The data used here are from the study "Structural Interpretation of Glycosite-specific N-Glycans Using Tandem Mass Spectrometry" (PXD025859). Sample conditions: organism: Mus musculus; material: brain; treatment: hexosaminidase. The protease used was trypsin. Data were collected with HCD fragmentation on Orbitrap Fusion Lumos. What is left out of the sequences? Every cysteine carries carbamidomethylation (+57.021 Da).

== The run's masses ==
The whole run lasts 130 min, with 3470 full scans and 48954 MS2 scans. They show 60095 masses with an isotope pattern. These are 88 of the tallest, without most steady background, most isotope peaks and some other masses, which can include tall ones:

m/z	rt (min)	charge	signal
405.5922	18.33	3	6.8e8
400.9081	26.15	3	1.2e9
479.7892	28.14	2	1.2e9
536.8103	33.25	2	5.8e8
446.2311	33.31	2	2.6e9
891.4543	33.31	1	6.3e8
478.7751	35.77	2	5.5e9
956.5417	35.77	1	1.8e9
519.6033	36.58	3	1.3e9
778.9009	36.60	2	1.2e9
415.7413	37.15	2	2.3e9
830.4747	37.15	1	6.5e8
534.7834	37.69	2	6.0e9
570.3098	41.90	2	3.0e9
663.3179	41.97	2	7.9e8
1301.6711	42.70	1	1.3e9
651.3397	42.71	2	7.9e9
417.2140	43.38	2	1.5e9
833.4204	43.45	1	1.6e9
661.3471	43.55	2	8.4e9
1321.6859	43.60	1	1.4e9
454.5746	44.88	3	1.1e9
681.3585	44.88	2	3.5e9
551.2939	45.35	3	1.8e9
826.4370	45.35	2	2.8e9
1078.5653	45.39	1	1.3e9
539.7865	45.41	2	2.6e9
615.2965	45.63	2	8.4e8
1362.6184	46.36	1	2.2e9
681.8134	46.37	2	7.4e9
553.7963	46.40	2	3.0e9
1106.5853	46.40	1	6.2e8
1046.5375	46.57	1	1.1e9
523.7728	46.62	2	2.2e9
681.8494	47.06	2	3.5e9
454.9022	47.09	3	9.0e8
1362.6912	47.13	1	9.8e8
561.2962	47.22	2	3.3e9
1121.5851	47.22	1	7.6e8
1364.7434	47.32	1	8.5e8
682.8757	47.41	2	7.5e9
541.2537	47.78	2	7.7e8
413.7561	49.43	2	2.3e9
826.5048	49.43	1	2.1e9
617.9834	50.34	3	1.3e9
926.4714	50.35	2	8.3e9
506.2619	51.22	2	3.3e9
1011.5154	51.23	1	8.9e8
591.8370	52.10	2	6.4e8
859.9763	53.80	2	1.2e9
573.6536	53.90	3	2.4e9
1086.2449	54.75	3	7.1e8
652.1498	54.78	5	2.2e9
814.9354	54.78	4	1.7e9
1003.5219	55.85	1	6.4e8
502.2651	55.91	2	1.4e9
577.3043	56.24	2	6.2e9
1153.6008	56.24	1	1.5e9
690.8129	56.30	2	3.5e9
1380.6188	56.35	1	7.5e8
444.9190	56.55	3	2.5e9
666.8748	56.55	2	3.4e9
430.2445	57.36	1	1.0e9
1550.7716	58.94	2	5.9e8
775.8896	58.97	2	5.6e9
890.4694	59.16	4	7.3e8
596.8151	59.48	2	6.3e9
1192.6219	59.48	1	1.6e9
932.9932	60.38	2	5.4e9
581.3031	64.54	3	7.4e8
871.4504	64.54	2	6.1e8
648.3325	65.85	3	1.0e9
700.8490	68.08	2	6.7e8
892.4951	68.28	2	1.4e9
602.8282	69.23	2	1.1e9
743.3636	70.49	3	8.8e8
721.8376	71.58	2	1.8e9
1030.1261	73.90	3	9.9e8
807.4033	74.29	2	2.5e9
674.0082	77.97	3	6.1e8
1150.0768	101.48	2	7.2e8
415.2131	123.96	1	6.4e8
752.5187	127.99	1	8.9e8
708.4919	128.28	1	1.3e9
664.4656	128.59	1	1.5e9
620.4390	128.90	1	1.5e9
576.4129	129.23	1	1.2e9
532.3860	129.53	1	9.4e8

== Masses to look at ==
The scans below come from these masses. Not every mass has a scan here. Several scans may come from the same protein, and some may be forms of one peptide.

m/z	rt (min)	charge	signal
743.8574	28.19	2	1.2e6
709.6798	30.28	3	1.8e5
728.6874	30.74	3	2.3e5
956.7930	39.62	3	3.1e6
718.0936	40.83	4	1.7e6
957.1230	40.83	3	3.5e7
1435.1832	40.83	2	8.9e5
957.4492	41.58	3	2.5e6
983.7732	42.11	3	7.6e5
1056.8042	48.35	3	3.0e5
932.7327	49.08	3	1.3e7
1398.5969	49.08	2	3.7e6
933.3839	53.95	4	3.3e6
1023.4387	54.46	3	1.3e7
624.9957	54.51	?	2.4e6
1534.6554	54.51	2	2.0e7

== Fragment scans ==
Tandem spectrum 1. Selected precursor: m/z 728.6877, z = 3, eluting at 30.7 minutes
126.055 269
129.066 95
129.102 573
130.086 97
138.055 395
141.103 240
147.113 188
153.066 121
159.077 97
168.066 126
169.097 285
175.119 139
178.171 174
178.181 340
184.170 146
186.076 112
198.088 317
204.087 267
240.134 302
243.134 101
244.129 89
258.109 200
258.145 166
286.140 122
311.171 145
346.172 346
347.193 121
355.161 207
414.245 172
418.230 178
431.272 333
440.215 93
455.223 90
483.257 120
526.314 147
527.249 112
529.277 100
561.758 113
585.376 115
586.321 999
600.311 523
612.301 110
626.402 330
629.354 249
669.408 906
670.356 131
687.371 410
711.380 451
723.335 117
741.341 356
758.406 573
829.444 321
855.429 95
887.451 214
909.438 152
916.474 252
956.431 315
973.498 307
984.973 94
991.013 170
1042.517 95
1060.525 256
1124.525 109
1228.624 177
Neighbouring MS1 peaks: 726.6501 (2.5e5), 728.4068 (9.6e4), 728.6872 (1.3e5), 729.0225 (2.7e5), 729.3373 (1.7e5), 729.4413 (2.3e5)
Peak labels:
y1 +K 147.113
y3 +AE 347.193
y4 +A 418.230
y6 +PA 586.321
y7 +T 687.371
y8 +A 758.406
y9 +A 829.444
y10 +S 916.474
y11 +G 973.498
y12 +S 1060.525
y14 +PA 1228.624
y21++ 984.973
b6 455.223
b10 956.431
b11++ +P 527.249
b12 +A 1124.525
y1-H2O 129.102
y1-NH3 130.086
y2-H2O 258.145
y12-H2O 1042.517
b3-H2O 198.088
APA internal 240.134
AAT internal 244.129
AAD internal 258.109
APAA internal 311.171
PAAD internal 355.161
PAAAE internal 440.215
PAADK internal 483.257
PAADKE internal 612.301
ID: GSAPAADKEEPASGSAATPAAAEK
Probability: 0.99
From: Myristoylated alanine-rich C-kinase substrate (Marcks, P26645)

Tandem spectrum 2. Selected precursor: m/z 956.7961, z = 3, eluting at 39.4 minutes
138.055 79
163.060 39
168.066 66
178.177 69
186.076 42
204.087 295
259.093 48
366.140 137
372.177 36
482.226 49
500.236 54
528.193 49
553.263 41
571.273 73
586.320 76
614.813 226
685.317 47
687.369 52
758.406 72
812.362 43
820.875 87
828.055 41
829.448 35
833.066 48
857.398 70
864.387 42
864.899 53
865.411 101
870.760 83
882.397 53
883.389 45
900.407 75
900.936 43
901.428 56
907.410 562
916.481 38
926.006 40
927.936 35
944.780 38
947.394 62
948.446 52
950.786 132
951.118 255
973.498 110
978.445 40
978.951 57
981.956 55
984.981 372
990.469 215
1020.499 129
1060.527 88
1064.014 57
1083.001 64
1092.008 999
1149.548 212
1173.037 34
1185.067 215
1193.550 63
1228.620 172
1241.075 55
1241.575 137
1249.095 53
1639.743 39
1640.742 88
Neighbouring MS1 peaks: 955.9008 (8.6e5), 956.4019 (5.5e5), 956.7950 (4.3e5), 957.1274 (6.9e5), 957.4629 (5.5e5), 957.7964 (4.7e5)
Relative to scan 1, this peptide measures about 684.33 Da heavier. Shared peaks include that scan's y7, y8, y9, y10, y11, y12, y14 and y21++. Moved by the same mass: that scan's b10 to 1640.742 (b16 here).
Peak labels:
y6 586.320
y7 +T 687.369
y8 +A 758.406
y9 +A 829.448
y10 +S 916.481
y11 +G 973.498
y12 +S 1060.527
y14 +PA 1228.620
y14++ 614.813
y18++ 865.411
y19++ +A 900.936
y21++ +PA 984.981
y22++ +A 1020.499
y23++ +S 1064.014
y25++ +NG 1149.548
y26++ +A 1185.067
y27++ +Q 1249.095
y27+++ 833.066
y28+++ +L 870.760
b2 +EE 259.093
b3 +L 372.177
b4 +Q 500.236
b5 +A 571.273
b6 +N 685.317
b9 +GSA 900.407
b16 1640.742
b16++ 820.875
y20-NH3++ 927.936
b4-H2O 482.226
b5-H2O 553.263
b9-H2O 882.397
b16-NH3++ 812.362
p-H2O+++ 950.786
p-NH3+++ 951.118
ID: EELQANGSAPAADKEEPASGSAATPAAAEK
Probability: 0.99
From: Myristoylated alanine-rich C-kinase substrate (Marcks, P26645)

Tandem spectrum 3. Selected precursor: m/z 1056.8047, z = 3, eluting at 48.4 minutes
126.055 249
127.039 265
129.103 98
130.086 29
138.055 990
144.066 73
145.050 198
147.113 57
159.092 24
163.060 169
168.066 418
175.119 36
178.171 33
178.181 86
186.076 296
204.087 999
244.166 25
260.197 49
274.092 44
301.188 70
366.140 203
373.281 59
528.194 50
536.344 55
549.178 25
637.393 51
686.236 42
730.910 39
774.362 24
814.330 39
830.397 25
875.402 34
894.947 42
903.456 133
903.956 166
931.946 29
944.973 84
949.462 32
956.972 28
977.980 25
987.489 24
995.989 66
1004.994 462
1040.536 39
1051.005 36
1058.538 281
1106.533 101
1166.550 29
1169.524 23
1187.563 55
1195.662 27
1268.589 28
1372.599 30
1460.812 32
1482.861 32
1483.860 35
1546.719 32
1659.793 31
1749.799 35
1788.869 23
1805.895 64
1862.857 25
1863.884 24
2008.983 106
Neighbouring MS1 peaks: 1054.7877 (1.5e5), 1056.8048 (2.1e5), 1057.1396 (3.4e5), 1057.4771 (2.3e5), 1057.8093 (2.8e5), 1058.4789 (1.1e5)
Peak labels:
y1 +K 147.113
y2 +L 260.197
y3 +L 373.281
y4 +Y 536.344
y5 +T 637.393
b4 549.178
b5 +H 686.236
b6 +K 814.330
b9 +QNI 1169.524
b12 +TYL 1546.719
b13 +L 1659.793
b13++ 830.397
y1-H2O 129.103
y1-NH3 130.086
ox HexNAc fragment 138.055
ox HexNAc fragment 144.066
ox HexNAc-2H2O 168.066
ox HexNAc-H2O 186.076
ox HexNAc 204.087
ox HexHexNAc 366.140
ox Hex2HexNAc 528.194
Y0++ 903.456
Y1++ 1004.994
Y2++ 1106.533
Y3++ 1187.563
Y4++ 1268.589
Y0 1805.895
Y1 2008.983
imm(W) 159.092
Y0++ M+1 903.956
ID: WSCDHKQN(HexNAc2Hex5Fuc1)ITYLLK
Probability: 0.90
From: Oligodendrocyte-myelin glycoprotein (Omg, Q63912)

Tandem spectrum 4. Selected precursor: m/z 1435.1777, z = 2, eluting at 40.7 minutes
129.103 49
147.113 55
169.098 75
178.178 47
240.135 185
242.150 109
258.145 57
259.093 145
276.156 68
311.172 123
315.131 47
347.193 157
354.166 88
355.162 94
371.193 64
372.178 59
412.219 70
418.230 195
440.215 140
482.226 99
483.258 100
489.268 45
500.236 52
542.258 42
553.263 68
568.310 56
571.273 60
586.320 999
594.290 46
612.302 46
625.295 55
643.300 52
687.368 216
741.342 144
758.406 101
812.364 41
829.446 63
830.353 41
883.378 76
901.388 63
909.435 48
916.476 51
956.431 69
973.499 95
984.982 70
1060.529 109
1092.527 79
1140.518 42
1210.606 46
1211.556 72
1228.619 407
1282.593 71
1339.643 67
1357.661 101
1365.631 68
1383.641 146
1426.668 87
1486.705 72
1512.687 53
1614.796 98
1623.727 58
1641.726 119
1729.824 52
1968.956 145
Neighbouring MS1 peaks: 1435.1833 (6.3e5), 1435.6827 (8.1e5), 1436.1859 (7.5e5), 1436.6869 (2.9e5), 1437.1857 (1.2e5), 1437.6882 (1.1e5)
Relative to scan 2, the neutral mass is about 0.97 Da heavier. Recurring here: scan 2's y7, y8, y9, y10, y11, y12, y14 and y21++. Moved by the same mass: scan 2's b9 to 901.388, b16 to 1641.726.
Peak labels:
y1 +K 147.113
y2 +E 276.156
y3 +A 347.193
y4 +A 418.230
y5 +A 489.268
y6 +P 586.320
y7 +T 687.368
y8 +A 758.406
y9 +A 829.446
y10 +S 916.476
y11 +G 973.499
y12 +S 1060.529
y14 +PA 1228.619
y15 +E 1357.661
y16 +E 1486.705
y17 +K 1614.796
y18 +D 1729.824
y21 +PAA 1968.956
y21++ 984.982
y24++ +GSA 1092.527
b2 +EE 259.093
b3 +L 372.178
b4 +Q 500.236
b5 +A 571.273
b8 +N(deam)GS 830.353
b9 +A 901.388
b12 +PAA 1140.518
b14 +DK 1383.641
b15 +E 1512.687
b16 +E 1641.726
y1-H2O 129.103
y2-H2O 258.145
y6-H2O 568.310
y14-H2O 1210.606
y15-H2O 1339.643
b3-H2O 354.166
b4-H2O 482.226
b5-H2O 553.263
b9-H2O 883.378
b14-H2O 1365.631
b16-H2O 1623.727
b16-H2O++ 812.364
p-NH3++ 1426.668
AP internal 169.098
APA internal 240.135
LQ internal 242.150
APAA internal 311.172
QAN(deam) internal 315.131
PAAD internal 355.162
ELQ internal 371.193
PAAAE internal 440.215
PAADK internal 483.258
PAADKE internal 612.302
ID: EELQAN(deam)GSAPAADKEEPASGSAATPAAAEK
Probability: 0.98
From: Myristoylated alanine-rich C-kinase substrate (Marcks, P26645)

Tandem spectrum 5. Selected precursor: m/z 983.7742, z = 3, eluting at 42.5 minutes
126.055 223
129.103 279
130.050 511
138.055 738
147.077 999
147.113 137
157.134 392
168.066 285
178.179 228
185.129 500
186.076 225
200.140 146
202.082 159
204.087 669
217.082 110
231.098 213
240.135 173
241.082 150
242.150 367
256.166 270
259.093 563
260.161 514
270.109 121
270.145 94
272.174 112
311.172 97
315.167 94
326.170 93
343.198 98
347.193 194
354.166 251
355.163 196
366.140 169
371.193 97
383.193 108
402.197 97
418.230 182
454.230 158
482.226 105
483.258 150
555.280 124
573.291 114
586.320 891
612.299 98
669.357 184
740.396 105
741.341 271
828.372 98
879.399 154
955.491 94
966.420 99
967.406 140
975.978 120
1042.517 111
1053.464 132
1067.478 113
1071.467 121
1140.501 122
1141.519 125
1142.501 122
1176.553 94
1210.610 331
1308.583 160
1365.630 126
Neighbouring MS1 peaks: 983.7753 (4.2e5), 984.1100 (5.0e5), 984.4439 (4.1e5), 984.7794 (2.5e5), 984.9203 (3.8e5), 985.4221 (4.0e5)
Against scan 4, the neutral mass is about 79.96 Da heavier. The peaks in common include that scan's b2, y1, y3, y4 and y6. Shifted by that mass: that scan's y11 to 1053.464, y14 to 1308.583.
Peak labels:
y1 +K 147.113
y3 +AE 347.193
y4 +A 418.230
y6 +PA 586.320
y11 1053.464
y14 +PAS 1308.583
b2 +EE 259.093
y1-H2O 129.103
y7-H3PO4 669.357
y8-H3PO4 740.396
y11-H3PO4 955.491
y12-H3PO4 1042.517
y14-H3PO4 1210.610
y21-H3PO4++ 975.978
y26-H3PO4++ 1176.553
b2-H2O 241.082
b3-H2O 354.166
b4-H2O 482.226
b14-H2O 1365.630
a2 231.098
APA internal 240.135
APAA internal 311.172
ADK internal 315.167
PAAD internal 355.163
ELQ internal 371.193
PAADK internal 483.258
PAADKE internal 612.299
ID: EELQAN(deam)GSAPAADKEEPASGSAAT(ph)PAAAEK
Probability: 0.90
From: Myristoylated alanine-rich C-kinase substrate (Marcks, P26645)

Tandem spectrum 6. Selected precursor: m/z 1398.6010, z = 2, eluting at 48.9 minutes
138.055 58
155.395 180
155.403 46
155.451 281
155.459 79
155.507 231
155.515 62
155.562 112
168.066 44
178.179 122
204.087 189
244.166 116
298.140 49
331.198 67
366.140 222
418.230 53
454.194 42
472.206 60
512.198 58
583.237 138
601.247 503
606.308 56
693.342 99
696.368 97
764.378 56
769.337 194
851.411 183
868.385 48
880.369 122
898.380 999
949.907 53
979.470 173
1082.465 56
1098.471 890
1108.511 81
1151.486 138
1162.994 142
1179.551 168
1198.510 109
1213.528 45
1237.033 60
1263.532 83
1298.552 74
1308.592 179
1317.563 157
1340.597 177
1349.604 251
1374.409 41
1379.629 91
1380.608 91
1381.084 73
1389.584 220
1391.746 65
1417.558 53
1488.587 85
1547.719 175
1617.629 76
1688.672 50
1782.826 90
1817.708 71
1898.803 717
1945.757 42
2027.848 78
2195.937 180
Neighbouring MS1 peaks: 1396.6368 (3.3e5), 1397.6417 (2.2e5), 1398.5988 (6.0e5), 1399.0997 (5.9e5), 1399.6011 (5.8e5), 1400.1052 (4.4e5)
Peak labels:
y2 +PK 244.166
y3 +S 331.198
y4 +S 418.230
y6 +ST 606.308
y7 +S 693.342
y8 +A 764.378
y9 +S 851.411
y11 +GA 979.470
y12 +E 1108.511
y13 +A 1179.551
y14 +E 1308.592
y15 +A 1379.629
y17 +PA 1547.719
y20 +PSS(ph) 1898.803
y20++ 949.907
y21 +E 2027.848
y23 +PA 2195.937
y23++ 1098.471
y24++ +E 1162.994
y25++ +A 1198.510
y27++ +AE 1298.552
b5 472.206
b6 +E 601.247
b8 +PA 769.337
b9 +E 898.380
b11 +PS 1082.465
b14 +S(ph)PA 1417.558
b15 +A 1488.587
b16 +E 1617.629
b17 +A 1688.672
b18 +E 1817.708
b20 +GA 1945.757
b5-H2O 454.194
b6-H2O 583.237
b9-H2O 880.369
b12-H3PO4 1151.486
p-H3PO4++ 1349.604
p-H2O++ 1389.584
AEP internal 298.140
ID: EAAEAEPAEPSS(ph)PAAEAEGASASSTSSPK
Probability: 0.95
From: Myristoylated alanine-rich C-kinase substrate (Marcks, P26645)

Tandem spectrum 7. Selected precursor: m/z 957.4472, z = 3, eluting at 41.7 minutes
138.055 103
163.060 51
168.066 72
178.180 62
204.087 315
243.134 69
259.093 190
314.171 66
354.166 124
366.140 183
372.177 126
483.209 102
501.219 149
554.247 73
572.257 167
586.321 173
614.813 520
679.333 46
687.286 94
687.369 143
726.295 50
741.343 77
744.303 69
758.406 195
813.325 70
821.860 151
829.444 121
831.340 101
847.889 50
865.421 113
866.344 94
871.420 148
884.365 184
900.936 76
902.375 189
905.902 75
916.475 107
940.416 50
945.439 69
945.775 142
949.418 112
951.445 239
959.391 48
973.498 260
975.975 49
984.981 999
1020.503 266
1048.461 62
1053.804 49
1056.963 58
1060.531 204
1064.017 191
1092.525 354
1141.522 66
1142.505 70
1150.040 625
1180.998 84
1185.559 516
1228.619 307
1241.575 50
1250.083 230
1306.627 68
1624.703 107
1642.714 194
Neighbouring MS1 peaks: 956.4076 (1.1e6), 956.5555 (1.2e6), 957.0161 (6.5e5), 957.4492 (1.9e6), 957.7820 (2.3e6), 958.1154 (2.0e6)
Relative to scan 4, this peptide measures about 0.98 Da heavier. Recurring here: that scan's y8, y9, y10, y11, y12, y14, y21++ and y24++. Moved by the same mass: scan 4's b4 to 501.219, b5 to 572.257, b8 to 831.340, b9 to 902.375, b16 to 1642.714.
Peak labels:
y6 586.321
y7 +T 687.369
y8 +A 758.406
y9 +A 829.444
y10 +S 916.475
y11 +G 973.498
y12 +S 1060.531
y14 +PA 1228.619
y14++ 614.813
y15++ +E 679.333
y18++ +DKE 865.421
y19++ +A 900.936
y21++ +PA 984.981
y22++ +A 1020.503
y23++ +S 1064.017
y24++ +G 1092.525
y25++ +N(deam) 1150.040
y26++ +A 1185.559
y27++ +Q(deam) 1250.083
y28++ +L 1306.627
y28+++ 871.420
b2 +EE 259.093
b3 +L 372.177
b4 +Q(deam) 501.219
b5 +A 572.257
b6 +N(deam) 687.286
b7 +G 744.303
b8 +S 831.340
b9 +A 902.375
b16 1642.714
b16++ 821.860
b18++ +PA 905.902
b19++ +S 949.418
b22++ +GSA 1056.963
y21-H2O++ 975.975
y27-NH3++ 1241.575
b3-H2O 354.166
b4-H2O 483.209
b5-H2O 554.247
b7-H2O 726.295
b8-H2O 813.325
b9-H2O 884.365
b16-H2O 1624.703
b19-H2O++ 940.416
b22-NH3++ 1048.461
p-H2O+++ 951.445
EL internal 243.134
LQ(deam)A internal 314.171
ID: EELQ(deam)AN(deam)GSAPAADKEEPASGSAATPAAAEK
Probability: 0.99
From: Myristoylated alanine-rich C-kinase substrate (Marcks, P26645)

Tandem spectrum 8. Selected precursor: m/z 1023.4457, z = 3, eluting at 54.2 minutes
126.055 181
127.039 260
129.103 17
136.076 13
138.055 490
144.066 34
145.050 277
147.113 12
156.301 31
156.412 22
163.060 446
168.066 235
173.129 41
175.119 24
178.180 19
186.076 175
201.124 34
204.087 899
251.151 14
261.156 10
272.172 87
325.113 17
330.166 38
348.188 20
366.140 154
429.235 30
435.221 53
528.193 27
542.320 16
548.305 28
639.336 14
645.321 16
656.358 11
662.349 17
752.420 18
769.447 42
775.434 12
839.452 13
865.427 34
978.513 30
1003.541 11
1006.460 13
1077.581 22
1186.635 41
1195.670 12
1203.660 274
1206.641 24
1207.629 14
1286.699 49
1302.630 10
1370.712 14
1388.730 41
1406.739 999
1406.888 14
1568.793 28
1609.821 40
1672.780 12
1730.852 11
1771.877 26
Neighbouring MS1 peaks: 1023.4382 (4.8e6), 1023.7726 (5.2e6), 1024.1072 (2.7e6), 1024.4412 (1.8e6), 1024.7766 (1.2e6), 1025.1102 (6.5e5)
Peak labels:
y1 +K 147.113
y2 +N 261.156
y3 +S 348.188
y4 +S 435.221
y5 +L 548.305
y6 +N 662.349
y7 +L 775.434
y9 +EV 1003.541
b2 +SL 201.124
b3 +E 330.166
b4 +V 429.235
b5 +L 542.320
b6 +N 656.358
b7 +L 769.447
y1-H2O 129.103
y6-NH3 645.321
b6-NH3 639.336
b7-NH3 752.420
b8-NH3 839.452
a2 173.129
ox HexNAc fragment 138.055
ox HexNAc fragment 144.066
ox HexNAc-2H2O 168.066
ox HexNAc-H2O 186.076
ox HexNAc 204.087
ox HexHexNAc 366.140
ox Hex2HexNAc 528.193
Y0 1203.660
Y1 1406.739
Y2 1609.821
Y3 1771.877
ID: SLEVLNLSSNK with an N-glycan of about 1865 Da, composition not settled
Probability: 0.90
From: Oligodendrocyte-myelin glycoprotein (Omg, Q63912)

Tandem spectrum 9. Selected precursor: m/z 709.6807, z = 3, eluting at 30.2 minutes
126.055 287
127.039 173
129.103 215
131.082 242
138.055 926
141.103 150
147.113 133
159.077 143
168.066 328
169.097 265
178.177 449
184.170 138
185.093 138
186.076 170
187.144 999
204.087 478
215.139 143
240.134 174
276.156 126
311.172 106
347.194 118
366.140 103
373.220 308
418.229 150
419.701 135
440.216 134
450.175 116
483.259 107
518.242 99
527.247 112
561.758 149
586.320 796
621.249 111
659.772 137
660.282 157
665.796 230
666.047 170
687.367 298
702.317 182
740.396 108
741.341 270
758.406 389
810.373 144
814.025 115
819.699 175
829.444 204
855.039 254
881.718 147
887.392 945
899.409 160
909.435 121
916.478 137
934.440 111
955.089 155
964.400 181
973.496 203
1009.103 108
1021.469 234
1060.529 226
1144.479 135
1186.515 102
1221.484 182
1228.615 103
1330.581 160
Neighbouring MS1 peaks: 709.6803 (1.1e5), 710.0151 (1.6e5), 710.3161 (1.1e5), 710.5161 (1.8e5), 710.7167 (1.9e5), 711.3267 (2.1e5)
Against scan 1, this peptide measures about 57.02 Da lighter. Recurring here: scan 1's y6, y7, y8, y9, y10, y11, y12 and y14. Moved by the same mass: that scan's b10 to 899.409 (b9 here).
Peak labels:
y1 +K 147.113
y2 +E 276.156
y3 +A 347.194
y4 +A 418.229
y6 +PA 586.320
y7 +T 687.367
y8 +A 758.406
y9 +A 829.444
y10 +S 916.478
y11 +G 973.496
y12 +S 1060.529
y14 +PA 1228.615
b2 +SA 159.077
b9 899.409
y1-H2O 129.103
y8-H2O 740.396
a2 131.082
APA internal 240.134
APAA internal 311.172
PAAAE internal 440.216
PAADK internal 483.259
ID: SAPAADKEEPASGSAATPAAAEK
Probability: 0.99
From: Myristoylated alanine-rich C-kinase substrate (Marcks, P26645)

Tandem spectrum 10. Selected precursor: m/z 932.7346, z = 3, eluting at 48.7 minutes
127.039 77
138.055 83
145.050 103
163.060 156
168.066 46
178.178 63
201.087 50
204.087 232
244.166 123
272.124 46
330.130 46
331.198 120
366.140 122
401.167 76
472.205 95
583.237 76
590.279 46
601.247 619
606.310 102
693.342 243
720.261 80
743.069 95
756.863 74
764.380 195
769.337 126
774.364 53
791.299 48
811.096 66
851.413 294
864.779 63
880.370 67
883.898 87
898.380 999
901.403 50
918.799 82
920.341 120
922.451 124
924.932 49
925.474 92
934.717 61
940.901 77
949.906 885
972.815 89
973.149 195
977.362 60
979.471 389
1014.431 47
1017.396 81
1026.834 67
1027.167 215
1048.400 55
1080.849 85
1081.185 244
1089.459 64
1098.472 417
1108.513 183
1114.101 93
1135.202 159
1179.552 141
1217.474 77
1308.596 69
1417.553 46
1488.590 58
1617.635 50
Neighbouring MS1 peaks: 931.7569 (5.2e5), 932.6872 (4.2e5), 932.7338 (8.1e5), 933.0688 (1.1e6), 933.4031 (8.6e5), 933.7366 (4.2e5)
The same neutral mass as scan 6, at another charge and at about the same time. The peaks in common include scan 6's y8, y9, y11, y12, y13, y14, y20++ and y23++.
Peak labels:
y2 +PK 244.166
y3 +S 331.198
y6 +STS 606.310
y7 +S 693.342
y8 +A 764.380
y9 +S 851.413
y10 +A 922.451
y11 +G 979.471
y12 +E 1108.513
y13 +A 1179.552
y13++ 590.279
y14 +E 1308.596
y17++ +PAA 774.364
y20++ +PSS(ph) 949.906
y21++ +E 1014.431
y23++ +PA 1098.472
b2 +EA 201.087
b3 +A 272.124
b4 +E 401.167
b5 +A 472.205
b6 +E 601.247
b8 +PA 769.337
b9 +E 898.380
b14 1417.553
b15 +A 1488.590
b16 +E 1617.635
y20-H2O++ 940.901
y23-H2O++ 1089.459
b6-H2O 583.237
b9-H2O 880.370
EAE internal 330.130
ID: EAAEAEPAEPSS(ph)PAAEAEGASASSTSSPK
Probability: 0.85
Also possible: EAAEAEPAEPS(ph)SPAAEAEGASASSTSSPK [0.10]
Localization is not certain.
From: Myristoylated alanine-rich C-kinase substrate (Marcks, P26645)

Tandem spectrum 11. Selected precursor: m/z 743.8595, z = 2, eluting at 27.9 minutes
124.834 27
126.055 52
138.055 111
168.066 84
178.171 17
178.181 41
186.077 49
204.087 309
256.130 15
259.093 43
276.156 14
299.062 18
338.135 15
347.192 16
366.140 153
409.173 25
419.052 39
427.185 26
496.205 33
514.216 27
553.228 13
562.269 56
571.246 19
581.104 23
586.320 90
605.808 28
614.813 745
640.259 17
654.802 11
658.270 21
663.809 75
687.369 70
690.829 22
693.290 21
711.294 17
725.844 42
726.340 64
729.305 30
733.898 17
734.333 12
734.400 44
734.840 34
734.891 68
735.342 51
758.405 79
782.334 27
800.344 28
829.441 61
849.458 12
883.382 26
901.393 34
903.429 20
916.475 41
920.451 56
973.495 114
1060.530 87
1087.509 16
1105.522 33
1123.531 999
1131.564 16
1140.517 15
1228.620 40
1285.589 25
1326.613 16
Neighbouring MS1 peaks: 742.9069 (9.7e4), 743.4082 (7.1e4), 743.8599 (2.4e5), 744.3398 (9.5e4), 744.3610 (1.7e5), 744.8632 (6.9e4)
Against scan 9, this peptide measures about 640.32 Da lighter. Recurring here: that scan's y6, y7, y8, y9, y10, y11, y12 and y14. Moved by the same mass: scan 9's b9 to 259.093 (b2 here).
Peak labels:
y2 +EK 276.156
y3 +A 347.192
y6 +PAA 586.320
y7 +T 687.369
y8 +A 758.405
y9 +A 829.441
y10 +S 916.475
y11 +G 973.495
y12 +S 1060.530
y13 +A 1131.564
y14 +P 1228.620
y14++ 614.813
b2 +EE 259.093
b4 +PA 427.185
b5 +S 514.216
b7 +GS 658.270
b8 +A 729.305
b9 +A 800.344
b10 +T 901.393
b13 +PAA 1140.517
y14-H2O++ 605.808
b3-H2O 338.135
b4-H2O 409.173
b5-H2O 496.205
b6-H2O 553.228
b7-H2O 640.259
b8-H2O 711.294
b9-H2O 782.334
b10-H2O 883.382
p-NH3++ 735.342
PAS internal 256.130
ID: EEPASGSAATPAAAEK
Probability: 0.99
From: Myristoylated alanine-rich C-kinase substrate (Marcks, P26645)

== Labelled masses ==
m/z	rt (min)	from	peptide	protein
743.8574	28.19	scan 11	EEPASGSAATPAAAEK	Marcks
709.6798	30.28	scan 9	SAPAADKEEPASGSAATPAAAEK	Marcks
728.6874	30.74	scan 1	GSAPAADKEEPASGSAATPAAAEK	Marcks
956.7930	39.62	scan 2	EELQANGSAPAADKEEPASGSAATPAAAEK	Marcks
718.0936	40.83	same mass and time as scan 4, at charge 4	EELQAN(deam)GSAPAADKEEPASGSAATPAAAEK	Marcks
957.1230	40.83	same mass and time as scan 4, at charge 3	EELQAN(deam)GSAPAADKEEPASGSAATPAAAEK	Marcks
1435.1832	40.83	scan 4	EELQAN(deam)GSAPAADKEEPASGSAATPAAAEK	Marcks
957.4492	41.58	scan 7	EELQ(deam)AN(deam)GSAPAADKEEPASGSAATPAAAEK	Marcks
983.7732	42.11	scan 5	EELQAN(deam)GSAPAADKEEPASGSAAT(ph)PAAAEK	Marcks
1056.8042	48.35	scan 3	WSCDHKQN(HexNAc2Hex5Fuc1)ITYLLK	Omg
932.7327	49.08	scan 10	EAAEAEPAEPSS(ph)PAAEAEGASASSTSSPK (site uncertain)	Marcks
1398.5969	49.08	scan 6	EAAEAEPAEPSS(ph)PAAEAEGASASSTSSPK	Marcks
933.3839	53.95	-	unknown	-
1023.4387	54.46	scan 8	SLEVLNLSSNK plus an N-glycan near 1865 Da; its composition is open	Omg
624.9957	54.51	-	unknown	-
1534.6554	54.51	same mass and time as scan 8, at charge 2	SLEVLNLSSNK carrying about 1865 Da of N-glycan of unsettled composition	Omg

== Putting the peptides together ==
- Scans 1, 2, 4, 5, 6, 7, 9, 10 and 11: 5 peptides of Myristoylated alanine-rich C-kinase substrate (Marcks, P26645). These scans cover residues 56-85 and 102-130 of its 309 residues.
- Scans 3 and 8: 2 peptides of Oligodendrocyte-myelin glycoprotein (Omg, Q63912). These scans cover residues 147-157 and 227-240 of its 440 residues.